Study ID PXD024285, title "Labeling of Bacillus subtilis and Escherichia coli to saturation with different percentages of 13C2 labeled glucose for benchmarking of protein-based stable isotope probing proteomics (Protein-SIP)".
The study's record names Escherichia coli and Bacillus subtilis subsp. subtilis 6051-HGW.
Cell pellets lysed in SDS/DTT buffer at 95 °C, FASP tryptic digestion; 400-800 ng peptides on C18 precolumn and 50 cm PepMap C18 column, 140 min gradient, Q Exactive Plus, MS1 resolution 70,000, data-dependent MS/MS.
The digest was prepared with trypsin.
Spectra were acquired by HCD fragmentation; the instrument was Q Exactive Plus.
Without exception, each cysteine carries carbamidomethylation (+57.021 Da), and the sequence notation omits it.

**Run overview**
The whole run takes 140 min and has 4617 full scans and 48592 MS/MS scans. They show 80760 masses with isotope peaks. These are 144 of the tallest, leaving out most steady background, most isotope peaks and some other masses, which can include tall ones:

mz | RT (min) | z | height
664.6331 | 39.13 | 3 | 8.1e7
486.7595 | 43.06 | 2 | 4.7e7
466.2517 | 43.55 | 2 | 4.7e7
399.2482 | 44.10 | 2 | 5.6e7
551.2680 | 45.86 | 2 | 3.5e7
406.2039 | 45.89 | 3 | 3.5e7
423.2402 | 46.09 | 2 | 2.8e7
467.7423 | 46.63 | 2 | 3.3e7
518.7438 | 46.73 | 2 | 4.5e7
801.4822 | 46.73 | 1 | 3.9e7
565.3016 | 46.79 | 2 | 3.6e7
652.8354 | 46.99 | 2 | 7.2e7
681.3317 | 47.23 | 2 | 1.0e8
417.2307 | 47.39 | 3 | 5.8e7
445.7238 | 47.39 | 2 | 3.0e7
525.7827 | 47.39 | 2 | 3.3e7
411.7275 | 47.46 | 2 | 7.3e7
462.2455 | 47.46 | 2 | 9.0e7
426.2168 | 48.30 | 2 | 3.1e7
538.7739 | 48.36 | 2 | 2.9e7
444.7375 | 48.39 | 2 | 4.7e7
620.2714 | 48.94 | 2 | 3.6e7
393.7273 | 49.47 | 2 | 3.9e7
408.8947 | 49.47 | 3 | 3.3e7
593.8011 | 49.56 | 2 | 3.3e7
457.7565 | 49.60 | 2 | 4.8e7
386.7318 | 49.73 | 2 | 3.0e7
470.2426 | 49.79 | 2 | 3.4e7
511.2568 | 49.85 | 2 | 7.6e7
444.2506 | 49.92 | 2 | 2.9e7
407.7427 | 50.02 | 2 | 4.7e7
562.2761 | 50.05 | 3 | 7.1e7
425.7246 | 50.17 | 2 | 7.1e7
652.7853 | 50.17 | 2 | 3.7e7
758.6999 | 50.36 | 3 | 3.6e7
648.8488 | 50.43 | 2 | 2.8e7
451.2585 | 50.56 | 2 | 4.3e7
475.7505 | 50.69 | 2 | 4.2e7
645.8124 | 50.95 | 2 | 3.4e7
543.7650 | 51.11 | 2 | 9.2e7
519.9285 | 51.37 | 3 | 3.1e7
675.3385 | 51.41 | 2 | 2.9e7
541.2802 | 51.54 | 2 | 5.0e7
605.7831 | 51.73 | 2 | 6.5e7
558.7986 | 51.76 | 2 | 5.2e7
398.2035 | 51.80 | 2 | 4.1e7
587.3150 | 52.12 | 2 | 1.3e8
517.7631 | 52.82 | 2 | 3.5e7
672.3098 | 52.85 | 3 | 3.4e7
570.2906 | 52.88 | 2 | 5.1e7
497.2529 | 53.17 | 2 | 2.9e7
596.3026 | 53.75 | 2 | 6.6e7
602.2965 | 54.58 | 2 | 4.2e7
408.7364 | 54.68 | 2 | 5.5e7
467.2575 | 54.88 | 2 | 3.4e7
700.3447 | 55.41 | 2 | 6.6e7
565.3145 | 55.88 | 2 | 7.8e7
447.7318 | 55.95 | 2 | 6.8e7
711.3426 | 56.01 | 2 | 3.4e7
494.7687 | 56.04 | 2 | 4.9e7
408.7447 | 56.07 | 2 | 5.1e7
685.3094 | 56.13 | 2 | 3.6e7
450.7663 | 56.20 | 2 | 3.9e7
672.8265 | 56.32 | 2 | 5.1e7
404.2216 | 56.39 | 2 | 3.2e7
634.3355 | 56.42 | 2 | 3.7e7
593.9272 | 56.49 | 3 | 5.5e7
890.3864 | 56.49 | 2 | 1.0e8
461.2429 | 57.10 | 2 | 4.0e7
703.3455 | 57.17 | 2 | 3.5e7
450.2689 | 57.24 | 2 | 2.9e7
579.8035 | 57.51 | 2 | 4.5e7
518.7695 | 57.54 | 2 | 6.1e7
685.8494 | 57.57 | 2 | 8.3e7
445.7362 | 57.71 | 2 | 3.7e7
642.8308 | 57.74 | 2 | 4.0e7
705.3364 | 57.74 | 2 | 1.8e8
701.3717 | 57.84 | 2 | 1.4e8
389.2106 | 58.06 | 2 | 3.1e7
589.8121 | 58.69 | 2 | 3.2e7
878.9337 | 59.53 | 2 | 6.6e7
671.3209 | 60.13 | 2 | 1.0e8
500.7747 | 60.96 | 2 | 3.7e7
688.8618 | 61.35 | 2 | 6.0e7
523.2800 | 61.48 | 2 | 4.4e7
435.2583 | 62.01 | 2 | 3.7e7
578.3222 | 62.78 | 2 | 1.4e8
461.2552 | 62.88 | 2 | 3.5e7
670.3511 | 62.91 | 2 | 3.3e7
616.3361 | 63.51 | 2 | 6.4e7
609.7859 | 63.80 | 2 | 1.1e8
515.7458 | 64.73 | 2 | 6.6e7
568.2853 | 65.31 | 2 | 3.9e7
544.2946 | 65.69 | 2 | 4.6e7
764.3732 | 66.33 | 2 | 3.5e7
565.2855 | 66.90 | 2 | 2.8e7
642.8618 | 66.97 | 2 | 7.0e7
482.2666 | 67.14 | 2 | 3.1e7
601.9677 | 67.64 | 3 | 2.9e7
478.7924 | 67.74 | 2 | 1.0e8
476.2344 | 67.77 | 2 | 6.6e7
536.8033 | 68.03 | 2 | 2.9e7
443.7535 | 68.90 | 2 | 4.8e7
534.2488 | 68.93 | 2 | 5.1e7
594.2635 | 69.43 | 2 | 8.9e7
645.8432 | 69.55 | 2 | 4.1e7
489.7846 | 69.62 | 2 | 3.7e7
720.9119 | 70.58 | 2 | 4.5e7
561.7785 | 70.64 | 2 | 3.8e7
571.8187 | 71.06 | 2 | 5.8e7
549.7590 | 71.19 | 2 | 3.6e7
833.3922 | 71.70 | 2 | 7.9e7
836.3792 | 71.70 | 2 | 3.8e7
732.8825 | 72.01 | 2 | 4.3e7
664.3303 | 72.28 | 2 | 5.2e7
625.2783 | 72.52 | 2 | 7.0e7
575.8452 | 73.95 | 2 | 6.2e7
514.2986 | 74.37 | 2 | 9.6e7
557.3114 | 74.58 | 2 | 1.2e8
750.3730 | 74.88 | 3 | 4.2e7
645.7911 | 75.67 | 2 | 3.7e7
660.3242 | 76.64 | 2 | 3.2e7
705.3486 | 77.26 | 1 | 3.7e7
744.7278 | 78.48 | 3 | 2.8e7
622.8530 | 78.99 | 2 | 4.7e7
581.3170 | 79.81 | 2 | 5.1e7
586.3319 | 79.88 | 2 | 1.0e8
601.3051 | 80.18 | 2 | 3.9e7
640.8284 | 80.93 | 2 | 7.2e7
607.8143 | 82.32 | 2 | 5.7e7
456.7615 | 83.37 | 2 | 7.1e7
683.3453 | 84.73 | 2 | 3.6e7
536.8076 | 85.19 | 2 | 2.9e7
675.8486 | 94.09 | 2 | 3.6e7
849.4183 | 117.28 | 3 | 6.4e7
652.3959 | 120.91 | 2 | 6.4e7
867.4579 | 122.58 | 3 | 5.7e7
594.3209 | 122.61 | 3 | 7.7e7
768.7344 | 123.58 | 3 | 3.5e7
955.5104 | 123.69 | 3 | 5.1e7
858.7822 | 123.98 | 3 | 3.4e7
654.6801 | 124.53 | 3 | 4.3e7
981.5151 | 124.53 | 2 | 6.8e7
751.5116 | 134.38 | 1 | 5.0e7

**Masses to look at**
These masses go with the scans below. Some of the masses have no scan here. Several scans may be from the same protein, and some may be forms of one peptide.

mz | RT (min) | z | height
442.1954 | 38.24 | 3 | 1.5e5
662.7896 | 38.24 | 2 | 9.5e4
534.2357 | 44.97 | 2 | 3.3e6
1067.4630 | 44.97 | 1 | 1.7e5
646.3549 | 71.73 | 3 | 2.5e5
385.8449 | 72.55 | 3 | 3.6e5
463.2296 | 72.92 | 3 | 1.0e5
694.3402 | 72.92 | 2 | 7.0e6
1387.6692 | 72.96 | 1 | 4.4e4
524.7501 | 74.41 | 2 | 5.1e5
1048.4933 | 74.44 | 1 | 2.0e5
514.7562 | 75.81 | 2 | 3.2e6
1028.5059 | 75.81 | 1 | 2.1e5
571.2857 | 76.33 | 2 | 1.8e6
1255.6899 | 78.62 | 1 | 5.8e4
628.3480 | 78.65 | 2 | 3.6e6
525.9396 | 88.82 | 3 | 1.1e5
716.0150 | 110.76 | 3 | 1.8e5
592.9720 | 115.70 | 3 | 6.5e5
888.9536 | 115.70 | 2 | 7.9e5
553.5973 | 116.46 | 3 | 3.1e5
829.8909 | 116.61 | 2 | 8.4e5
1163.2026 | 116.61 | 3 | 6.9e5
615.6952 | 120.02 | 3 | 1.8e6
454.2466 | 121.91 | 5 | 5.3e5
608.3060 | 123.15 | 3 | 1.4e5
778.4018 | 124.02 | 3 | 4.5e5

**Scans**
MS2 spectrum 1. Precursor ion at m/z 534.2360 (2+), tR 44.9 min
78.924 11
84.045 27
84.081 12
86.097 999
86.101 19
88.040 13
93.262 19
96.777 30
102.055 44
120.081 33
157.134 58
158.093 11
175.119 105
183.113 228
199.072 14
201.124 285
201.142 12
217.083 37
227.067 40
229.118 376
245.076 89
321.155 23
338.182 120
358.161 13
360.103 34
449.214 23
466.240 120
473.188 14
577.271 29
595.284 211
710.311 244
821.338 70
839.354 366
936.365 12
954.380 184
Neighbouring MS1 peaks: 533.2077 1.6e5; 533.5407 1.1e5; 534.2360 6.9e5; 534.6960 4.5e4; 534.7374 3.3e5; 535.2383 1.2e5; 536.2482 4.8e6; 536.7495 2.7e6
Candidates, best first: {"LDEDEQYR": "secure, 99%"}
Protein: Outer membrane protein assembly factor BamC (bamC, P0A903)
Assigned peaks:
78.924 11 ?
84.045 27 Imm-E-H2O
84.081 12 ?
86.097 999 Imm-L/I
86.101 19 ?
88.040 13 Imm-D
93.262 19 ?
96.777 30 ?
102.055 44 Imm-E
120.081 33 ?
157.134 58 ?
158.093 11 y1-NH3
175.119 105 y1
183.113 228 ?
199.072 14 ?
201.124 285 a2
201.142 12 ?
217.083 37 internal DE-CO
227.067 40 internal DE-H2O
229.118 376 b2
245.076 89 internal DE
321.155 23 y2-NH3
338.182 120 y2
358.161 13 b3
360.103 34 internal DED
449.214 23 y3-NH3
466.240 120 y3
473.188 14 b4
577.271 29 y4-H2O
595.284 211 y4
710.311 244 y5
821.338 70 y6-H2O
839.354 366 y6
936.365 12 y7-H2O
954.380 184 y7

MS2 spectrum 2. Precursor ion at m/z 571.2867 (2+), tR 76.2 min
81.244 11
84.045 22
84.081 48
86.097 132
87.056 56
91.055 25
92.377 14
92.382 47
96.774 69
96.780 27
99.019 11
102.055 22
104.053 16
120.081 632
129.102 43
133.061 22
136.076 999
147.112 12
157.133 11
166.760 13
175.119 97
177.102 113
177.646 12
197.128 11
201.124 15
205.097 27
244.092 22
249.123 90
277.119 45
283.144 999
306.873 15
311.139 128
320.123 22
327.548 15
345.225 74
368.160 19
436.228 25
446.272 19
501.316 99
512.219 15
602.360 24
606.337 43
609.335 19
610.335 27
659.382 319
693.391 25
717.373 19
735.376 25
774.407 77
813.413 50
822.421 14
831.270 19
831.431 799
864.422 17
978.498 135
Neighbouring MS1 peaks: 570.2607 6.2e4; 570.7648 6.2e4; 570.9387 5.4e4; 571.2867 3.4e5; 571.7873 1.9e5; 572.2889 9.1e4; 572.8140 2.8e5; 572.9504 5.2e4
Candidates, best first: {"YFGDGTGVGLR": "secure, 99%"}
Protein: Lysine/arginine/ornithine-binding periplasmic protein (argT, P09551)
Assigned peaks:
81.244 11 ?
84.045 22 ?
84.081 48 ?
86.097 132 Imm-L/I
87.056 56 ?
91.055 25 ?
92.377 14 ?
92.382 47 ?
96.774 69 ?
96.780 27 ?
99.019 11 ?
102.055 22 ?
104.053 16 ?
120.081 632 Imm-F
129.102 43 ?
133.061 22 ?
136.076 999 Imm-Y
147.112 12 ?
157.133 11 ?
166.760 13 ?
175.119 97 y1
177.102 113 internal FG-CO
177.646 12 ?
197.128 11 ?
201.124 15 ?
205.097 27 internal FG
244.092 22 ?
249.123 90 ?
277.119 45 ?
283.144 999 a2
306.873 15 ?
311.139 128 b2
320.123 22 internal FGD
327.548 15 ?
345.225 74 y3
368.160 19 b3
436.228 25 ?
446.272 19 ?
501.316 99 y5
512.219 15 ?
602.360 24 y6
606.337 43 ?
609.335 19 ?
610.335 27 ?
659.382 319 y7
693.391 25 ?
717.373 19 ?
735.376 25 ?
774.407 77 y8
813.413 50 y9-H2O
822.421 14 ?
831.270 19 ?
831.431 799 y9
864.422 17 ?
978.498 135 y10
Probable second peptide in the scan: FEEEGIFNR, charge 2, m/z 570.77; its peaks: b2 277.119; y3 436.228; y5 606.337; y6 735.376; y7 864.422

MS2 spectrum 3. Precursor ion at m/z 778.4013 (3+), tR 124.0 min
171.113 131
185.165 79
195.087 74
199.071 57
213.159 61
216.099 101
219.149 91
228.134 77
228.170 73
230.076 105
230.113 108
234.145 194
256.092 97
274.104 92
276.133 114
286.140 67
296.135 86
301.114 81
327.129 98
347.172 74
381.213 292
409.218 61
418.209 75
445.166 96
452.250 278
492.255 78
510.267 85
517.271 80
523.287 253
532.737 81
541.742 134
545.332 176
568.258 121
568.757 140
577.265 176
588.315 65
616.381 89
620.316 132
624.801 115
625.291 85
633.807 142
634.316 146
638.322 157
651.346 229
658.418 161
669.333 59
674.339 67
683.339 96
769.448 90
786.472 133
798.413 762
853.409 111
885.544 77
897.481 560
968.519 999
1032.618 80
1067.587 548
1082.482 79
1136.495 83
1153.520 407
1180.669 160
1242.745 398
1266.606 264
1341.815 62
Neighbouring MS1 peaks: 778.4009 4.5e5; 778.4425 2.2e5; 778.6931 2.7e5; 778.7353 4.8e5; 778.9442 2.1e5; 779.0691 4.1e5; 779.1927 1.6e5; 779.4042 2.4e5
Candidates, best first: {"GHTLTQSQNDALVAVFQAAFSK": "secure, 99%"}
Protein: Outer membrane protein assembly factor BamC (bamC, P0A903)
Assigned peaks:
171.113 131 internal VA
185.165 79 internal LV-CO
195.087 74 b2
199.071 57 ?
213.159 61 internal LV
216.099 101 internal QS
219.149 91 ?
228.134 77 ?
228.170 73 ?
230.076 105 internal ND
230.113 108 internal TQ
234.145 194 y2
256.092 97 ?
274.104 92 ?
276.133 114 internal FQ
286.140 67 ?
296.135 86 b3
301.114 81 internal NDA
327.129 98 ?
347.172 74 internal FQA
381.213 292 y3
409.218 61 b4
418.209 75 b8-H2O²⁺
445.166 96 internal SQND
452.250 278 y4
492.255 78 b5-H2O
510.267 85 b5
517.271 80 ?
523.287 253 y5
532.737 81 b10-H2O²⁺
541.742 134 b10²⁺
545.332 176 ?
568.258 121 b11-H2O²⁺
568.757 140 b11-NH3²⁺
577.265 176 b11²⁺
588.315 65 ?
616.381 89 ?
620.316 132 b6-H2O
624.801 115 b12-H2O²⁺
625.291 85 b12-NH3²⁺
633.807 142 b12²⁺
634.316 146 y6-NH3
638.322 157 b6
651.346 229 y6
658.418 161 ?
669.333 59 ?
674.339 67 b13-H2O²⁺
683.339 96 b13²⁺
769.448 90 ?
786.472 133 ?
798.413 762 y7
853.409 111 b8
885.544 77 ?
897.481 560 y8
968.519 999 y9
1032.618 80 ?
1067.587 548 y10
1082.482 79 b10
1136.495 83 b11-NH3
1153.520 407 b11
1180.669 160 y11
1242.745 398 ?
1266.606 264 b12
1341.815 62 ?
Probable second peptide in the scan: GDTAGTGGKPATLSTGAVVKVPLFVQIGEVIK, charge 4, m/z 778.44; its peaks: b3 274.104; y5 545.332; y7 786.472; y8 885.544; y11 1242.745; y12 1341.815

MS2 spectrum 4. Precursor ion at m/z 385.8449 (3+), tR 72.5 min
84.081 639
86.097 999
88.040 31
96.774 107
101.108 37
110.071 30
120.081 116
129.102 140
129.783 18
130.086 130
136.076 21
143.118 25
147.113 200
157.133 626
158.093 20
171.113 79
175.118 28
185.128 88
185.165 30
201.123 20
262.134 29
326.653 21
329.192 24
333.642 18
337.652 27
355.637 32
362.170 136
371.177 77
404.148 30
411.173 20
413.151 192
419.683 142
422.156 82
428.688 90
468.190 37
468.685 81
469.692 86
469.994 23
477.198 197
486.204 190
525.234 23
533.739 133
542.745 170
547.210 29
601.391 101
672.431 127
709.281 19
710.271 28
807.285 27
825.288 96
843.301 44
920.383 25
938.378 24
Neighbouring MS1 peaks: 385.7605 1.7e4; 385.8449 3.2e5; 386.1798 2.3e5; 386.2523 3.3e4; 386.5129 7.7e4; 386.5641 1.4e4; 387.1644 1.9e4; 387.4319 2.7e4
Candidates, best first: no confident match

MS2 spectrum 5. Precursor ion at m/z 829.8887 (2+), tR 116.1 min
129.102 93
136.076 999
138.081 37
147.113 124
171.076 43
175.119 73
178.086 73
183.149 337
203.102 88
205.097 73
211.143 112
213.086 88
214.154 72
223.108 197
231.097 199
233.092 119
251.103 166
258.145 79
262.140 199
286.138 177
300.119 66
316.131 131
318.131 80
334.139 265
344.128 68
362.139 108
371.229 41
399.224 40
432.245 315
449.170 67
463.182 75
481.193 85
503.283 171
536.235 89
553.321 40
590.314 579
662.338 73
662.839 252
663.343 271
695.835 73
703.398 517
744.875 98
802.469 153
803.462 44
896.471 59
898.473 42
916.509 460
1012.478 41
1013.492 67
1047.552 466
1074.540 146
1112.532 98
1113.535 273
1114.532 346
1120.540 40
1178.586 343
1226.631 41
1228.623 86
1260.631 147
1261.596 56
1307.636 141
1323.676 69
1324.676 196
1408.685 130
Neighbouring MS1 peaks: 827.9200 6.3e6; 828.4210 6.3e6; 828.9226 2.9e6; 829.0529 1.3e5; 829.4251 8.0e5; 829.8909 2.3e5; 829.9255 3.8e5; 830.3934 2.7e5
Candidates, best first: {"YSTEMMNVISAGLDK": "secure, 99%"}
Protein: Outer membrane protein assembly factor BamC (bamC, P0A903)
Assigned peaks:
129.102 93 y1-H2O
136.076 999 Imm-Y
138.081 37 ?
147.113 124 y1
171.076 43 ?
175.119 73 ?
178.086 73 ?
183.149 337 ?
203.102 88 internal TE-CO
205.097 73 ?
211.143 112 ?
213.086 88 internal TE-H2O
214.154 72 ?
223.108 197 a2
231.097 199 internal TE
233.092 119 b2-H2O
251.103 166 b2
258.145 79 ?
262.140 199 y2
286.138 177 internal GLD
300.119 66 internal STE-H2O
316.131 131 ?
318.131 80 internal STE
334.139 265 b3-H2O
344.128 68 internal TEM-H2O
362.139 108 internal TEM
371.229 41 internal VISA
399.224 40 ?
432.245 315 y4
449.170 67 internal STEM
463.182 75 b4-H2O
481.193 85 b4
503.283 171 y5
536.235 89 ?
553.321 40 ?
590.314 579 y6
662.338 73 ?
662.839 252 ?
663.343 271 ?
695.835 73 y13-H2O²⁺
703.398 517 y7
744.875 98 ?
802.469 153 y8
803.462 44 ?
896.471 59 ?
898.473 42 ?
916.509 460 y9
1012.478 41 ?
1013.492 67 ?
1047.552 466 y10
1074.540 146 ?
1112.532 98 ?
1113.535 273 ?
1114.532 346 ?
1120.540 40 ?
1178.586 343 y11
1226.631 41 ?
1228.623 86 ?
1260.631 147 ?
1261.596 56 ?
1307.636 141 y12
1323.676 69 ?
1324.676 196 ?
1408.685 130 y13

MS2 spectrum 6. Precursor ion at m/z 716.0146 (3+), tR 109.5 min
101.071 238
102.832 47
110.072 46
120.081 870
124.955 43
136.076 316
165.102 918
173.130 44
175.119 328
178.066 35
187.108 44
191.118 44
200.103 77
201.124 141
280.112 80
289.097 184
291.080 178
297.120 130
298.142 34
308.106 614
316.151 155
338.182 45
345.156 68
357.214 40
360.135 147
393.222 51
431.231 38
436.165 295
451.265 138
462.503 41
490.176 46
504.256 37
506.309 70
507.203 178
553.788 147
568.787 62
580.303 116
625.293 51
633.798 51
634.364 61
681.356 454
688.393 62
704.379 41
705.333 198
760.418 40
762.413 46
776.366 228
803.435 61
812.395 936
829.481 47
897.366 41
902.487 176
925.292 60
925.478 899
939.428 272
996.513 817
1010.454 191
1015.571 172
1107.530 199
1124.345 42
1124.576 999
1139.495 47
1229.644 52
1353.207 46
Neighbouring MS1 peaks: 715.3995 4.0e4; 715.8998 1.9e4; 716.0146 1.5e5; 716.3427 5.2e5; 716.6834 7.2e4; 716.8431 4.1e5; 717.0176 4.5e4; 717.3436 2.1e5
Candidates, best first: {"HVGVLQGSTQEAYANETWR": "secure, 99%"}
Protein: Lysine/arginine/ornithine-binding periplasmic protein (argT, P09551)
Assigned peaks:
101.071 238 Imm-Q
102.832 47 ?
110.072 46 Imm-H
120.081 870 ?
124.955 43 ?
136.076 316 Imm-Y
165.102 918 ?
173.130 44 ?
175.119 328 y1
178.066 35 ?
187.108 44 ?
191.118 44 ?
200.103 77 ?
201.124 141 ?
280.112 80 ?
289.097 184 ?
291.080 178 ?
297.120 130 ?
298.142 34 ?
308.106 614 ?
316.151 155 ?
338.182 45 ?
345.156 68 ?
357.214 40 ?
360.135 147 ?
393.222 51 b4
431.231 38 b9-H2O²⁺
436.165 295 ?
451.265 138 ?
462.503 41 ?
490.176 46 ?
504.256 37 ?
506.309 70 b5
507.203 178 ?
553.788 147 ?
568.787 62 b11²⁺
580.303 116 ?
625.293 51 y10-H2O²⁺
633.798 51 ?
634.364 61 b6
681.356 454 ?
688.393 62 ?
704.379 41 ?
705.333 198 y5
760.418 40 b8-H2O
762.413 46 ?
776.366 228 y6
803.435 61 ?
812.395 936 ?
829.481 47 ?
897.366 41 ?
902.487 176 ?
925.292 60 ?
925.478 899 ?
939.428 272 y7
996.513 817 ?
1010.454 191 y8
1015.571 172 ?
1107.530 199 ?
1124.345 42 ?
1124.576 999 ?
1139.495 47 y9
1229.644 52 ?
1353.207 46 ?
Probable second peptide in the scan: FCQALMTELYR, charge 2, m/z 716.34; its peaks: b2 308.106; y2 338.182; b3 436.165; y3 451.265; b4 507.203; y4 580.303; y5 681.356; y6 812.395; y7 925.478; y8 996.513; y9 1124.576

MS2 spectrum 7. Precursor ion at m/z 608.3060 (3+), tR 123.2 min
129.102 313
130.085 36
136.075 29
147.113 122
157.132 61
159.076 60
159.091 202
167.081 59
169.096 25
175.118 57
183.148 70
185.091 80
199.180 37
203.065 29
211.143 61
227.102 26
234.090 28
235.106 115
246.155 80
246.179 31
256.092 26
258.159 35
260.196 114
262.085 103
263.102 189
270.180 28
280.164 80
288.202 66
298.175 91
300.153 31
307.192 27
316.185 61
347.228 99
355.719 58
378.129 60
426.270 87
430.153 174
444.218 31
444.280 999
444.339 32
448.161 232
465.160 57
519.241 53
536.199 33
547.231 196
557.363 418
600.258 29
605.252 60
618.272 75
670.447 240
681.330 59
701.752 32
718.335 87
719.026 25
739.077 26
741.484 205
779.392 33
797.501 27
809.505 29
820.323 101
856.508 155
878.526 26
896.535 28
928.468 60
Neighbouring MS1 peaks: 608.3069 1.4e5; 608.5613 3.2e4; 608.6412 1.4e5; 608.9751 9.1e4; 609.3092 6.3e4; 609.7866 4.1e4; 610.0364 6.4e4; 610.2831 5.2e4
Candidates, best first: {"CTWVASDFDALIPSLK": "secure, 99%"}
Protein: Lysine/arginine/ornithine-binding periplasmic protein (argT, P09551)
Assigned peaks:
129.102 313 y1-H2O
130.085 36 y1-NH3
136.075 29 ?
147.113 122 y1
157.132 61 ?
159.076 60 internal AS
159.091 202 Imm-W
167.081 59 internal PS-H2O
169.096 25 ?
175.118 57 ?
183.148 70 internal IP-CO
185.091 80 internal PS
199.180 37 ?
203.065 29 internal SD
211.143 61 internal IP
227.102 26 ?
234.090 28 a2
235.106 115 internal DF-CO
246.155 80 ?
246.179 31 ?
256.092 26 ?
258.159 35 ?
260.196 114 y2
262.085 103 b2
263.102 189 internal DF
270.180 28 y5-H2O²⁺
280.164 80 internal IPS-H2O
288.202 66 ?
298.175 91 internal IPS
300.153 31 internal DAL
307.192 27 ?
316.185 61 ?
347.228 99 y3
355.719 58 ?
378.129 60 internal DFD
426.270 87 y4-H2O
430.153 174 b3-H2O
444.218 31 ?
444.280 999 y4
444.339 32 ?
448.161 232 b3
465.160 57 internal SDFD
519.241 53 ?
536.199 33 ?
547.231 196 b4
557.363 418 y5
600.258 29 b5-H2O
605.252 60 ?
618.272 75 b5
670.447 240 y6
681.330 59 ?
701.752 32 ?
718.335 87 ?
719.026 25 ?
739.077 26 ?
741.484 205 y7
779.392 33 ?
797.501 27 ?
809.505 29 ?
820.323 101 b7
856.508 155 y8
878.526 26 ?
896.535 28 ?
928.468 60 ?

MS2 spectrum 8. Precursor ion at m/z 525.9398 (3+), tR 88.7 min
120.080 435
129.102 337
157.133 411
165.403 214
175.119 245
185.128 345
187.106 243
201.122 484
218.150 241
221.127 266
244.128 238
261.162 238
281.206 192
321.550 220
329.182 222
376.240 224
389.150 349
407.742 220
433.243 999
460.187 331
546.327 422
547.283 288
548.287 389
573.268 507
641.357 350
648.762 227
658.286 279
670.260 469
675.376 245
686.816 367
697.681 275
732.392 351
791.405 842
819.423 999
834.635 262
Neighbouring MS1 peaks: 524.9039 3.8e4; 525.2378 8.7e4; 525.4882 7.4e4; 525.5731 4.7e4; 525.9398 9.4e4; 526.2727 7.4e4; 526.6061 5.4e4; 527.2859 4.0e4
Candidates, best first: {"LALCDIASGEISQAK": "secure, 99%"}
Protein: Glucokinase (glk, P0A6V9)
Assigned peaks:
120.080 435 ?
129.102 337 y1-H2O
157.133 411 a2
165.403 214 ?
175.119 245 ?
185.128 345 b2
187.106 243 ?
201.122 484 y2-NH3
218.150 241 y2
221.127 266 ?
244.128 238 ?
261.162 238 ?
281.206 192 ?
321.550 220 ?
329.182 222 y3-NH3
376.240 224 ?
389.150 349 internal LCD
407.742 220 ?
433.243 999 y4
460.187 331 internal ALCD
546.327 422 y5
547.283 288 ?
548.287 389 ?
573.268 507 b5
641.357 350 ?
648.762 227 ?
658.286 279 ?
670.260 469 ?
675.376 245 y6
686.816 367 ?
697.681 275 ?
732.392 351 y7
791.405 842 ?
819.423 999 y8
834.635 262 ?

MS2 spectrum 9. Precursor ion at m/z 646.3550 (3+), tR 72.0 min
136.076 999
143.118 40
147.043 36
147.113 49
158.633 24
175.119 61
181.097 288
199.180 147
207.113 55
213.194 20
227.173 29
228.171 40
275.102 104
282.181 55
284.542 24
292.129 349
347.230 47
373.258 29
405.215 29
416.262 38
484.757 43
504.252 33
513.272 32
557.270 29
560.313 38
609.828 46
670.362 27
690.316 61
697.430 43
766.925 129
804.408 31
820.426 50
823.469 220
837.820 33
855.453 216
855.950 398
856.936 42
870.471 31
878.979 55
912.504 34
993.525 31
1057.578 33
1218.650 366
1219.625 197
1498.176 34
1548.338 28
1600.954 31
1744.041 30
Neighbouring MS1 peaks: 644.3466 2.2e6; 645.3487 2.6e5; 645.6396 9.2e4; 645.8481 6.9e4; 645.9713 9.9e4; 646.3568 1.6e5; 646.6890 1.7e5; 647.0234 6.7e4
Candidates, best first: {"YQISVKPQGYQQAVTVK": "probable, 90%"}
Protein: Outer membrane protein assembly factor BamC (bamC, P0A903)
Assigned peaks:
136.076 999 Imm-Y
143.118 40 ?
147.043 36 ?
147.113 49 y1
158.633 24 ?
175.119 61 ?
181.097 288 ?
199.180 147 ?
207.113 55 ?
213.194 20 ?
227.173 29 ?
228.171 40 y2-H2O
275.102 104 b2-NH3
282.181 55 ?
284.542 24 ?
292.129 349 b2
347.230 47 y3
373.258 29 ?
405.215 29 b3
416.262 38 ?
484.757 43 ?
504.252 33 ?
513.272 32 ?
557.270 29 ?
560.313 38 ?
609.828 46 y11²⁺
670.362 27 ?
690.316 61 ?
697.430 43 ?
766.925 129 y14²⁺
804.408 31 ?
820.426 50 ?
823.469 220 y15²⁺
837.820 33 ?
855.453 216 ?
855.950 398 ?
856.936 42 ?
870.471 31 ?
878.979 55 y16-NH3²⁺
912.504 34 ?
993.525 31 ?
1057.578 33 ?
1218.650 366 y11
1219.625 197 ?
1498.176 34 ?
1548.338 28 ?
1600.954 31 ?
1744.041 30 ?

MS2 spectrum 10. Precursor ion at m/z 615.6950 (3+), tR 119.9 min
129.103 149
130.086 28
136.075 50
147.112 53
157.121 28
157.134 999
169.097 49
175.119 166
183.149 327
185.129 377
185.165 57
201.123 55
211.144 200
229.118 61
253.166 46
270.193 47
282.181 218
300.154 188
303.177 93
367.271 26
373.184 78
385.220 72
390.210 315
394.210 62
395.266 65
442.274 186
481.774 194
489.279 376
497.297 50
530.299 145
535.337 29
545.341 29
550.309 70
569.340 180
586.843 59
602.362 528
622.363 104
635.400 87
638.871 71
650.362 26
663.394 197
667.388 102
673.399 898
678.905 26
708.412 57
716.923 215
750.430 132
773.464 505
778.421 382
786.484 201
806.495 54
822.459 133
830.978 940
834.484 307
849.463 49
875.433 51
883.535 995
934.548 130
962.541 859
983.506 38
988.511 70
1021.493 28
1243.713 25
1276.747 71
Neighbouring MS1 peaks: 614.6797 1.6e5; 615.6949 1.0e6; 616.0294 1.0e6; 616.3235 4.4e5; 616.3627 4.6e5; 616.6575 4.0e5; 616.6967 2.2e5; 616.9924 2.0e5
Candidates, best first: {"ALDIRPPAQPLALVSGAR": "secure, 99%"}
Protein: Outer membrane protein assembly factor BamC (bamC, P0A903)
Assigned peaks:
129.103 149 ?
130.086 28 ?
136.075 50 ?
147.112 53 ?
157.121 28 ?
157.134 999 a2
169.097 49 internal PA
175.119 166 y1
183.149 327 internal PL-CO
185.129 377 b2
185.165 57 ?
201.123 55 internal LD-CO
211.144 200 internal PL
229.118 61 internal LD
253.166 46 ?
270.193 47 internal IR
282.181 218 internal PLA
300.154 188 b3
303.177 93 y3
367.271 26 ?
373.184 78 y4-NH3
385.220 72 internal DIR
390.210 315 y4
394.210 62 internal PPAQ
395.266 65 internal PLAL
442.274 186 y9²⁺
481.774 194 b9²⁺
489.279 376 y5
497.297 50 y10-H2O²⁺
530.299 145 b10²⁺
535.337 29 ?
545.341 29 ?
550.309 70 ?
569.340 180 b5
586.843 59 b11²⁺
602.362 528 y6
622.363 104 b12²⁺
635.400 87 ?
638.871 71 y13²⁺
650.362 26 ?
663.394 197 ?
667.388 102 ?
673.399 898 y7
678.905 26 b13²⁺
708.412 57 y14-NH3²⁺
716.923 215 y14²⁺
750.430 132 ?
773.464 505 y15²⁺
778.421 382 ?
786.484 201 y8
806.495 54 ?
822.459 133 y16-NH3²⁺
830.978 940 y16²⁺
834.484 307 b8
849.463 49 ?
875.433 51 ?
883.535 995 y9
934.548 130 a9
962.541 859 b9
983.506 38 ?
988.511 70 ?
1021.493 28 ?
1243.713 25 b12
1276.747 71 y13

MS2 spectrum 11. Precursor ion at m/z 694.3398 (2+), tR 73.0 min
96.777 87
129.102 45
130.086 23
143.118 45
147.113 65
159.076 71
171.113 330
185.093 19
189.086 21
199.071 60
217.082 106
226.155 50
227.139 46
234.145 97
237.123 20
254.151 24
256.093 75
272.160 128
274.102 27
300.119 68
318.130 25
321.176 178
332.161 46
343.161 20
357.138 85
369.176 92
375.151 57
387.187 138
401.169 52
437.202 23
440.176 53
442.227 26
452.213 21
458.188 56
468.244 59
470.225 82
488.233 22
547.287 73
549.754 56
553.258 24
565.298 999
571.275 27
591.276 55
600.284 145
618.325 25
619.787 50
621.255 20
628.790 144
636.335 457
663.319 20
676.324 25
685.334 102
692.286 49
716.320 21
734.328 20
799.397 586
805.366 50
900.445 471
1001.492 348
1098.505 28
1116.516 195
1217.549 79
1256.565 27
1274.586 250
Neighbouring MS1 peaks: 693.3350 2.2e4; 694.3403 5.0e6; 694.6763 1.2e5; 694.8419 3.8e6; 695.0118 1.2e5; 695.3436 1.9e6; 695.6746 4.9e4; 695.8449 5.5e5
Candidates, best first: {"IGTDTTYAPFSSK": "secure, 99%"}
Protein: Lysine/arginine/ornithine-binding periplasmic protein (argT, P09551)
Assigned peaks:
96.777 87 ?
129.102 45 y1-H2O
130.086 23 y1-NH3
143.118 45 a2
147.113 65 y1
159.076 71 internal GT
171.113 330 b2
185.093 19 ?
189.086 21 internal TD-CO
199.071 60 internal TD-H2O
217.082 106 internal TD
226.155 50 ?
227.139 46 ?
234.145 97 y2
237.123 20 ?
254.151 24 b3-H2O
256.093 75 internal GTD-H2O
272.160 128 b3
274.102 27 internal GTD
300.119 68 internal TDT-H2O
318.130 25 internal TDT
321.176 178 y3
332.161 46 internal YAP
343.161 20 ?
357.138 85 ?
369.176 92 b4-H2O
375.151 57 internal GTDT
387.187 138 b4
401.169 52 ?
437.202 23 internal TTYA
440.176 53 ?
442.227 26 ?
452.213 21 ?
458.188 56 ?
468.244 59 y4
470.225 82 b5-H2O
488.233 22 b5
547.287 73 y5-H2O
549.754 56 y10-H2O²⁺
553.258 24 ?
565.298 999 y5
571.275 27 b6-H2O
591.276 55 ?
600.284 145 y11-H2O²⁺
618.325 25 y6-H2O
619.787 50 ?
621.255 20 ?
628.790 144 y12-H2O²⁺
636.335 457 y6
663.319 20 ?
676.324 25 ?
685.334 102 parent-H2O²⁺
692.286 49 ?
716.320 21 ?
734.328 20 b7-H2O
799.397 586 y7
805.366 50 b8-H2O
900.445 471 y8
1001.492 348 y9
1098.505 28 y10-H2O
1116.516 195 y10
1217.549 79 ?
1256.565 27 ?
1274.586 250 y12

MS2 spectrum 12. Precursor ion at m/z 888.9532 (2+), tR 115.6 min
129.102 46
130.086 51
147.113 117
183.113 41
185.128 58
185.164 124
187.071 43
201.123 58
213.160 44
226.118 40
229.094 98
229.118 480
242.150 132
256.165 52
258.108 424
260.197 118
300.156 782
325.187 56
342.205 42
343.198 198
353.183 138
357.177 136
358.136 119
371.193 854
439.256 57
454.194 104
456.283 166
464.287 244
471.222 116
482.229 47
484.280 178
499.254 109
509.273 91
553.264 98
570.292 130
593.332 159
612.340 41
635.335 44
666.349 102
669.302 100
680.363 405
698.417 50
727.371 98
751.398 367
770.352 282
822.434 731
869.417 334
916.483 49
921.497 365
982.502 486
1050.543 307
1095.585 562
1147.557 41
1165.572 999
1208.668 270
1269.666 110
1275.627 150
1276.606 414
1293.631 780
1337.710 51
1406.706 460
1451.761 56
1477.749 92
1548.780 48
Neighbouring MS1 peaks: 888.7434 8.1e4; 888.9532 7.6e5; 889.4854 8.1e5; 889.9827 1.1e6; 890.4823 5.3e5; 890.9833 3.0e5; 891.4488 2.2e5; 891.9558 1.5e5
Candidates, best first: {"LDAALQDEVAASEGFLK": "secure, 99%"}
Protein: Lysine/arginine/ornithine-binding periplasmic protein (argT, P09551)
Assigned peaks:
129.102 46 y1-H2O
130.086 51 y1-NH3
147.113 117 y1
183.113 41 ?
185.128 58 internal AL
185.164 124 ?
187.071 43 internal DA
201.123 58 a2
213.160 44 ?
226.118 40 ?
229.094 98 ?
229.118 480 b2
242.150 132 internal LQ
256.165 52 internal AAL
258.108 424 internal DAA
260.197 118 y2
300.156 782 b3
325.187 56 ?
342.205 42 ?
343.198 198 a4
353.183 138 b4-H2O
357.177 136 internal LQD
358.136 119 ?
371.193 854 b4
439.256 57 ?
454.194 104 ?
456.283 166 a5
464.287 244 y4
471.222 116 ?
482.229 47 ?
484.280 178 b5
499.254 109 ?
509.273 91 ?
553.264 98 ?
570.292 130 ?
593.332 159 y5
612.340 41 b6
635.335 44 ?
666.349 102 ?
669.302 100 ?
680.363 405 y6
698.417 50 ?
727.371 98 b7
751.398 367 y7
770.352 282 ?
822.434 731 y8
869.417 334 ?
916.483 49 ?
921.497 365 y9
982.502 486 ?
1050.543 307 y10
1095.585 562 ?
1147.557 41 y11-H2O
1165.572 999 y11
1208.668 270 ?
1269.666 110 ?
1275.627 150 y12-H2O
1276.606 414 y12-NH3
1293.631 780 y12
1337.710 51 ?
1406.706 460 y13
1451.761 56 ?
1477.749 92 y14
1548.780 48 y15
Probable second peptide in the scan: VLNNEIILVTCGSAFK, charge 2, m/z 889.48; its peaks: b2 213.160; y5 509.273; b5 570.292; y6 669.302; y7 770.352; y8 869.417; y9 982.502; y10 1095.585; y11 1208.668; y12 1337.710; y13 1451.761

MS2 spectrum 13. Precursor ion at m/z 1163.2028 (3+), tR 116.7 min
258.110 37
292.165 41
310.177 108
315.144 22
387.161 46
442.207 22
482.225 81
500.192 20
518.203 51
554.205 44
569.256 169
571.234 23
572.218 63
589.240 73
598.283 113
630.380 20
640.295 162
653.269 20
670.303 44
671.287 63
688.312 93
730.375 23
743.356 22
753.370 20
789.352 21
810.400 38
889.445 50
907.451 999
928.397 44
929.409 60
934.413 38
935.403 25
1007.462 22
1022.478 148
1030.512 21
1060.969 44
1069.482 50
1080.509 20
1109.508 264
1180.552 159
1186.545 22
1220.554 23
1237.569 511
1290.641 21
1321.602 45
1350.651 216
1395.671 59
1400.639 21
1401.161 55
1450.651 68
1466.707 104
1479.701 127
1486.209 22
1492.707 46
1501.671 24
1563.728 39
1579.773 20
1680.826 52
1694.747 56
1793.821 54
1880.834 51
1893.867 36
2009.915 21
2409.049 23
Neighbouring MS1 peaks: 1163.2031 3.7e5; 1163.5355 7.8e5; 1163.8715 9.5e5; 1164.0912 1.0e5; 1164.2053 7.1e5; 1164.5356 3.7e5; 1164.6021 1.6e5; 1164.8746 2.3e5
Candidates, best first: {"SQGNMAVTYKPLSDSDWQELGASDPGLASGDYK": "secure, 99%"}
Protein: Outer membrane protein assembly factor BamC (bamC, P0A903)
Assigned peaks:
258.110 37 internal QE
292.165 41 y2-H2O
310.177 108 y2
315.144 22 internal WQ
387.161 46 b4
442.207 22 ?
482.225 81 y4
500.192 20 b5-H2O
518.203 51 b5
554.205 44 ?
569.256 169 y5
571.234 23 b6-H2O
572.218 63 b6-NH3
589.240 73 b6
598.283 113 ?
630.380 20 ?
640.295 162 y6
653.269 20 ?
670.303 44 b7-H2O
671.287 63 b7-NH3
688.312 93 b7
730.375 23 ?
743.356 22 ?
753.370 20 y7
789.352 21 b8
810.400 38 y8
889.445 50 y9-H2O
907.451 999 y9
928.397 44 ?
929.409 60 ?
934.413 38 b9-H2O
935.403 25 b9-NH3
1007.462 22 ?
1022.478 148 y10
1030.512 21 ?
1060.969 44 b19-NH3²⁺
1069.482 50 b19²⁺
1080.509 20 b10
1109.508 264 y11
1180.552 159 y12
1186.545 22 ?
1220.554 23 y13-NH3
1237.569 511 y13
1290.641 21 b12
1321.602 45 ?
1350.651 216 y14
1395.671 59 ?
1400.639 21 y26²⁺
1401.161 55 ?
1450.651 68 ?
1466.707 104 ?
1479.701 127 y15
1486.209 22 ?
1492.707 46 b14
1501.671 24 ?
1563.728 39 ?
1579.773 20 ?
1680.826 52 ?
1694.747 56 b16
1793.821 54 y17
1880.834 51 b17
1893.867 36 ?
2009.915 21 ?
2409.049 23 ?

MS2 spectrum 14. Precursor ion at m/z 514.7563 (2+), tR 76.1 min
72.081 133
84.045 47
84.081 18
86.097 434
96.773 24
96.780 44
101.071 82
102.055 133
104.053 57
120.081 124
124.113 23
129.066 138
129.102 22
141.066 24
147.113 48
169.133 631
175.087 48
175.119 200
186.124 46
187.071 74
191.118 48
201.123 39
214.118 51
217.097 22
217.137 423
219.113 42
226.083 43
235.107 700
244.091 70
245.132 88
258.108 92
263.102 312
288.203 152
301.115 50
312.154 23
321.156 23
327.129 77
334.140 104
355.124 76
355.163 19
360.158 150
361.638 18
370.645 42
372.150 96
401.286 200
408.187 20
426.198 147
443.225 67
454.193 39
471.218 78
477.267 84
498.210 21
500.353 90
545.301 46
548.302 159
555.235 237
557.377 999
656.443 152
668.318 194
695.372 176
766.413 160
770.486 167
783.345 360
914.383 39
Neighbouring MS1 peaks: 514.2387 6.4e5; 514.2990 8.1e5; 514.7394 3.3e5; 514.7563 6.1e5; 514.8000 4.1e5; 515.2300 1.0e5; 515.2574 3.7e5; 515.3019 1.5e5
Candidates, best first: {"DFAFAGSSVK": "secure, 99%"}
Protein: Lysine/arginine/ornithine-binding periplasmic protein (argT, P09551)
Assigned peaks:
72.081 133 Imm-V
84.045 47 ?
84.081 18 Imm-K-NH3
86.097 434 ?
96.773 24 ?
96.780 44 ?
101.071 82 ?
102.055 133 ?
104.053 57 ?
120.081 124 Imm-F
124.113 23 ?
129.066 138 ?
129.102 22 y1-H2O
141.066 24 ?
147.113 48 y1
169.133 631 ?
175.087 48 ?
175.119 200 ?
186.124 46 ?
187.071 74 ?
191.118 48 ?
201.123 39 ?
214.118 51 ?
217.097 22 ?
217.137 423 ?
219.113 42 ?
226.083 43 ?
235.107 700 a2
244.091 70 ?
245.132 88 ?
258.108 92 ?
263.102 312 b2
288.203 152 ?
301.115 50 ?
312.154 23 ?
321.156 23 ?
327.129 77 ?
334.140 104 b3
355.124 76 ?
355.163 19 ?
360.158 150 ?
361.638 18 ?
370.645 42 ?
372.150 96 ?
401.286 200 ?
408.187 20 ?
426.198 147 ?
443.225 67 ?
454.193 39 ?
471.218 78 ?
477.267 84 y5
498.210 21 ?
500.353 90 ?
545.301 46 ?
548.302 159 y6
555.235 237 ?
557.377 999 ?
656.443 152 ?
668.318 194 ?
695.372 176 y7
766.413 160 y8
770.486 167 ?
783.345 360 ?
914.383 39 ?
Probable second peptide in the scan: AGENVGVLLR, charge 2, m/z 514.30; its peaks: b2 129.066; y1 175.119; b3 258.108; y2 288.203; b4 372.150; y3 401.286; b5 471.218; y4 500.353; y5 557.377; y6 656.443; y7 770.486

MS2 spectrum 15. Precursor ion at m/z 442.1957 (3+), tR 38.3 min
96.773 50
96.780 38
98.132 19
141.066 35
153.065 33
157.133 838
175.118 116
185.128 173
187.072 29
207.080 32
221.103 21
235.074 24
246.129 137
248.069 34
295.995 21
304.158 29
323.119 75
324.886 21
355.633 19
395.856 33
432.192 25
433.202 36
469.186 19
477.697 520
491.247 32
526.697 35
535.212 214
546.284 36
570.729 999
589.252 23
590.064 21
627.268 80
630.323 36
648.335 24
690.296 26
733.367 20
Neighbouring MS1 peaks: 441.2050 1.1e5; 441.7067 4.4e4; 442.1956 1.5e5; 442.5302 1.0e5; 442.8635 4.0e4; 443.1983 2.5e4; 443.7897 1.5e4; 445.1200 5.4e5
Candidates, best first: {"ALADSCTDCRR": "secure, 99%"}
Protein: Glucokinase (glk, P0A6V9)
Assigned peaks:
96.773 50 ?
96.780 38 ?
98.132 19 ?
141.066 35 ?
153.065 33 ?
157.133 838 a2
175.118 116 y1
185.128 173 b2
187.072 29 internal AD
207.080 32 ?
221.103 21 ?
235.074 24 ?
246.129 137 y3²⁺
248.069 34 internal SC
295.995 21 ?
304.158 29 ?
323.119 75 ?
324.886 21 ?
355.633 19 ?
395.856 33 ?
432.192 25 ?
433.202 36 ?
469.186 19 y7-NH3²⁺
477.697 520 y7²⁺
491.247 32 y3
526.697 35 y8-NH3²⁺
535.212 214 y8²⁺
546.284 36 ?
570.729 999 y9²⁺
589.252 23 y4-NH3
590.064 21 ?
627.268 80 y10²⁺
630.323 36 ?
648.335 24 ?
690.296 26 y5-NH3
733.367 20 ?

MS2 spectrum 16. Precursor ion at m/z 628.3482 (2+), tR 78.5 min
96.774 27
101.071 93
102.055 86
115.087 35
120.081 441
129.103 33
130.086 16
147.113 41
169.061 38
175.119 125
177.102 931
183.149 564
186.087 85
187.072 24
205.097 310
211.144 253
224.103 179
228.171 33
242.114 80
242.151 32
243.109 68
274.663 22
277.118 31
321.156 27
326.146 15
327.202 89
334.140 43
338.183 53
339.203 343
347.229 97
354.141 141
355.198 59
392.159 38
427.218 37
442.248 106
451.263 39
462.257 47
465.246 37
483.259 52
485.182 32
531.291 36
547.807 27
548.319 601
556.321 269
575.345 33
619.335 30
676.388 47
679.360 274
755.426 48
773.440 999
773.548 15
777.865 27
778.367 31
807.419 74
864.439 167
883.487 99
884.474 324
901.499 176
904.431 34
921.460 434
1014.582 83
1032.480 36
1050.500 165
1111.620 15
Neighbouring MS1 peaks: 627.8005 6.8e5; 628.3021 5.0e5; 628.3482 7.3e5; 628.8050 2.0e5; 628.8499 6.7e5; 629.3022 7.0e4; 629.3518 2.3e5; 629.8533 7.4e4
Candidates, best first: {"GSPIQPTLDSLK": "secure, 99%"}
Protein: Lysine/arginine/ornithine-binding periplasmic protein (argT, P09551)
Assigned peaks:
96.774 27 ?
101.071 93 Imm-Q
102.055 86 ?
115.087 35 ?
120.081 441 ?
129.103 33 y1-H2O
130.086 16 y1-NH3
147.113 41 y1
169.061 38 ?
175.119 125 ?
177.102 931 ?
183.149 564 ?
186.087 85 ?
187.072 24 ?
205.097 310 ?
211.144 253 ?
224.103 179 b3-H2O
228.171 33 ?
242.114 80 b3
242.151 32 ?
243.109 68 ?
274.663 22 ?
277.118 31 ?
321.156 27 ?
326.146 15 ?
327.202 89 a4
334.140 43 ?
338.183 53 ?
339.203 343 internal PIQ
347.229 97 y3
354.141 141 ?
355.198 59 b4
392.159 38 ?
427.218 37 internal PTLD
442.248 106 y8-H2O²⁺
451.263 39 ?
462.257 47 y4
465.246 37 b5-H2O
483.259 52 b5
485.182 32 ?
531.291 36 ?
547.807 27 y10-NH3²⁺
548.319 601 ?
556.321 269 y10²⁺
575.345 33 y5
619.335 30 ?
676.388 47 y6
679.360 274 ?
755.426 48 y7-H2O
773.440 999 y7
773.548 15 ?
777.865 27 ?
778.367 31 ?
807.419 74 ?
864.439 167 ?
883.487 99 y8-H2O
884.474 324 y8-NH3
901.499 176 y8
904.431 34 ?
921.460 434 ?
1014.582 83 y9
1032.480 36 ?
1050.500 165 ?
1111.620 15 ?
Probable second peptide in the scan: GFEGGQMPLYR, charge 2, m/z 627.80; its peaks: y1 175.119; b2 205.097; b3 334.140; y2 338.183; y3 451.263; y4 548.319; y5 679.360; y6 807.419; y7 864.439; y8 921.460; y9 1050.500

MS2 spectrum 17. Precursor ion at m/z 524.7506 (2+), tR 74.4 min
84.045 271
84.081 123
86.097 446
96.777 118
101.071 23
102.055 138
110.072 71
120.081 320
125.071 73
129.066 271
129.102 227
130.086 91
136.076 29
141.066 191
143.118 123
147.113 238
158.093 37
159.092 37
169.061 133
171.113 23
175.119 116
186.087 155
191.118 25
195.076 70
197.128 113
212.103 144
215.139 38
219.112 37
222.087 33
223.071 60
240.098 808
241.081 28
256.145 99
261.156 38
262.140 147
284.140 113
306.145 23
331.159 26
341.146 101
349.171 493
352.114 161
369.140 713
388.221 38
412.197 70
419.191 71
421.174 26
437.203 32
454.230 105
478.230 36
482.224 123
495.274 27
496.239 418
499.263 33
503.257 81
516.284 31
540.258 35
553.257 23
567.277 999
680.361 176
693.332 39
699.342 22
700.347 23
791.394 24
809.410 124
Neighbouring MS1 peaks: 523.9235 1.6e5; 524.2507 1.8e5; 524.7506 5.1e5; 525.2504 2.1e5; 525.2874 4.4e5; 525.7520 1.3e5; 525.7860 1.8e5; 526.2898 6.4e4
Candidates, best first: {"[-17.0265]-QQEIAFSDK": "secure, 99%"}
Protein: Lysine/arginine/ornithine-binding periplasmic protein (argT, P09551)
Assigned peaks:
84.045 271 a1
84.081 123 Imm-K-NH3
86.097 446 Imm-L/I
96.777 118 ?
101.071 23 Imm-Q
102.055 138 Imm-E
110.072 71 ?
120.081 320 Imm-F
125.071 73 ?
129.066 271 ?
129.102 227 y1-H2O
130.086 91 y1-NH3
136.076 29 ?
141.066 191 ?
143.118 123 ?
147.113 238 y1
158.093 37 ?
159.092 37 ?
169.061 133 ?
171.113 23 ?
175.119 116 ?
186.087 155 ?
191.118 25 internal AF-CO
195.076 70 ?
197.128 113 ?
212.103 144 a2
215.139 38 ?
219.112 37 internal AF
222.087 33 b2-H2O
223.071 60 b2-NH3
240.098 808 b2
241.081 28 ?
256.145 99 ?
261.156 38 ?
262.140 147 y2
284.140 113 y5²⁺
306.145 23 internal AFS
331.159 26 y3-H2O
341.146 101 a3
349.171 493 y3
352.114 161 b3-NH3
369.140 713 b3
388.221 38 ?
412.197 70 ?
419.191 71 ?
421.174 26 internal AFSD
437.203 32 ?
454.230 105 a4
478.230 36 y4-H2O
482.224 123 b4
495.274 27 ?
496.239 418 y4
499.263 33 ?
503.257 81 ?
516.284 31 ?
540.258 35 ?
553.257 23 b5
567.277 999 y5
680.361 176 y6
693.332 39 ?
699.342 22 ?
700.347 23 ?
791.394 24 y7-H2O
809.410 124 y7

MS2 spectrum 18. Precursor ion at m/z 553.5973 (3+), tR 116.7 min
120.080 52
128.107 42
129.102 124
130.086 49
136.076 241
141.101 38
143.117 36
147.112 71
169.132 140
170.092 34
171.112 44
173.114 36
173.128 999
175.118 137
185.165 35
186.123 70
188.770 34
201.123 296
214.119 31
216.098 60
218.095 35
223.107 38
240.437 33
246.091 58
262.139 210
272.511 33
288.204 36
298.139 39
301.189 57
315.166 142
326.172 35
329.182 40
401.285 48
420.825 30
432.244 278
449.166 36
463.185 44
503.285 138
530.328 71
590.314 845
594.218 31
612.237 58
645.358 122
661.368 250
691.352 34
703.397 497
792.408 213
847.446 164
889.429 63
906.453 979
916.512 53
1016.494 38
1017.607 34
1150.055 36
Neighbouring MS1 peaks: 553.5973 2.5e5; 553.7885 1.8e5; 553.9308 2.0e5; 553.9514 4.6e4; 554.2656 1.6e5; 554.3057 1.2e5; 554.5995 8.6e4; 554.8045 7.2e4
Same neutral mass as scan 5, in a different charge state. Recurring here: scan 5's y1, y2, y4, y5, y6, y7 and y9.
Candidates, best first: {"YSTEMMNVISAGLDK": "secure, 99%"}
Protein: Outer membrane protein assembly factor BamC (bamC, P0A903)
Assigned peaks:
120.080 52 ?
128.107 42 ?
129.102 124 y1-H2O
130.086 49 y1-NH3
136.076 241 Imm-Y
141.101 38 ?
143.117 36 ?
147.112 71 y1
169.132 140 ?
170.092 34 ?
171.112 44 ?
173.114 36 ?
173.128 999 ?
175.118 137 ?
185.165 35 ?
186.123 70 ?
188.770 34 ?
201.123 296 ?
214.119 31 ?
216.098 60 internal SAG
218.095 35 ?
223.107 38 a2
240.437 33 ?
246.091 58 ?
262.139 210 y2
272.511 33 ?
288.204 36 ?
298.139 39 ?
301.189 57 ?
315.166 142 ?
326.172 35 ?
329.182 40 internal ISAG
401.285 48 ?
420.825 30 ?
432.244 278 y4
449.166 36 ?
463.185 44 b4-H2O
503.285 138 y5
530.328 71 ?
590.314 845 y6
594.218 31 b5-H2O
612.237 58 b5
645.358 122 ?
661.368 250 ?
691.352 34 ?
703.397 497 y7
792.408 213 ?
847.446 164 ?
889.429 63 ?
906.453 979 ?
916.512 53 y9
1016.494 38 ?
1017.607 34 ?
1150.055 36 ?
Probable second peptide in the scan: TVNMMELIR, charge 2, m/z 553.79; its peaks: y1 175.118; b2 201.123; y2 288.204; b3 315.166; y3 401.285; y4 530.328; y5 661.368; y6 792.408; y7 906.453

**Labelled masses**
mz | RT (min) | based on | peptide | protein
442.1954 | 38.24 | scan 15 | ALADSCTDCRR | glk
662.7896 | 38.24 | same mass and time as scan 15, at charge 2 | ALADSCTDCRR | glk
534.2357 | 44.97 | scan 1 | LDEDEQYR | bamC
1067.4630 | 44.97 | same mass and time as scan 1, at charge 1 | LDEDEQYR | bamC
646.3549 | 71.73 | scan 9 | YQISVKPQGYQQAVTVK | bamC
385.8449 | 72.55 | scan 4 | unknown | -
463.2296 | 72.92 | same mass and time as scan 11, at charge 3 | IGTDTTYAPFSSK | argT
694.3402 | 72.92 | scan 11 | IGTDTTYAPFSSK | argT
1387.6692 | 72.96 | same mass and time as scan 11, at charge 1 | IGTDTTYAPFSSK | argT
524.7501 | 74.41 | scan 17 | [-17.0265]-QQEIAFSDK | argT
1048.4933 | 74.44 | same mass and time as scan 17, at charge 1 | [-17.0265]-QQEIAFSDK | argT
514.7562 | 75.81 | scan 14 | DFAFAGSSVK | argT
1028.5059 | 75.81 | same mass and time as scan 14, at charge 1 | DFAFAGSSVK | argT
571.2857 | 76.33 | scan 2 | YFGDGTGVGLR | argT
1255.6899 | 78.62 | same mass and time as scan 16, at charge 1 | GSPIQPTLDSLK | argT
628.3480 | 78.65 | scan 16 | GSPIQPTLDSLK | argT
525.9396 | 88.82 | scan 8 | LALCDIASGEISQAK | glk
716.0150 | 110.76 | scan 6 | HVGVLQGSTQEAYANETWR | argT
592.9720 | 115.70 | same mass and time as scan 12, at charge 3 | LDAALQDEVAASEGFLK | argT
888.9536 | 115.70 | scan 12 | LDAALQDEVAASEGFLK | argT
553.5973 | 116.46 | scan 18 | YSTEMMNVISAGLDK | bamC
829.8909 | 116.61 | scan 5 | YSTEMMNVISAGLDK | bamC
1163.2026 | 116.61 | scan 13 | SQGNMAVTYKPLSDSDWQELGASDPGLASGDYK | bamC
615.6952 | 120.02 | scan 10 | ALDIRPPAQPLALVSGAR | bamC
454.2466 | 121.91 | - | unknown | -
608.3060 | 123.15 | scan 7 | CTWVASDFDALIPSLK | argT
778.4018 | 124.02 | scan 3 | GHTLTQSQNDALVAVFQAAFSK | bamC

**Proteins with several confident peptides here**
- Scans 1, 3, 5, 9, 10, 13 and 18: 6 peptides of Outer membrane protein assembly factor BamC (bamC, P0A903). These scans cover residues 79-96, 151-158, 161-177, 197-211, 272-304 and 323-344 of its 344 residues.
- Scans 2, 6, 7, 11, 12, 14, 16 and 17: 8 peptides of Lysine/arginine/ornithine-binding periplasmic protein (argT, P09551). These scans cover residues 30-42, 67-82, 100-108, 121-132, 135-153, 177-193, 199-208 and 212-222 of its 260 residues.
- Scans 8 and 15: 2 peptides of Glucokinase (glk, P0A6V9). These scans cover residues 17-31 and 222-232 of its 321 residues.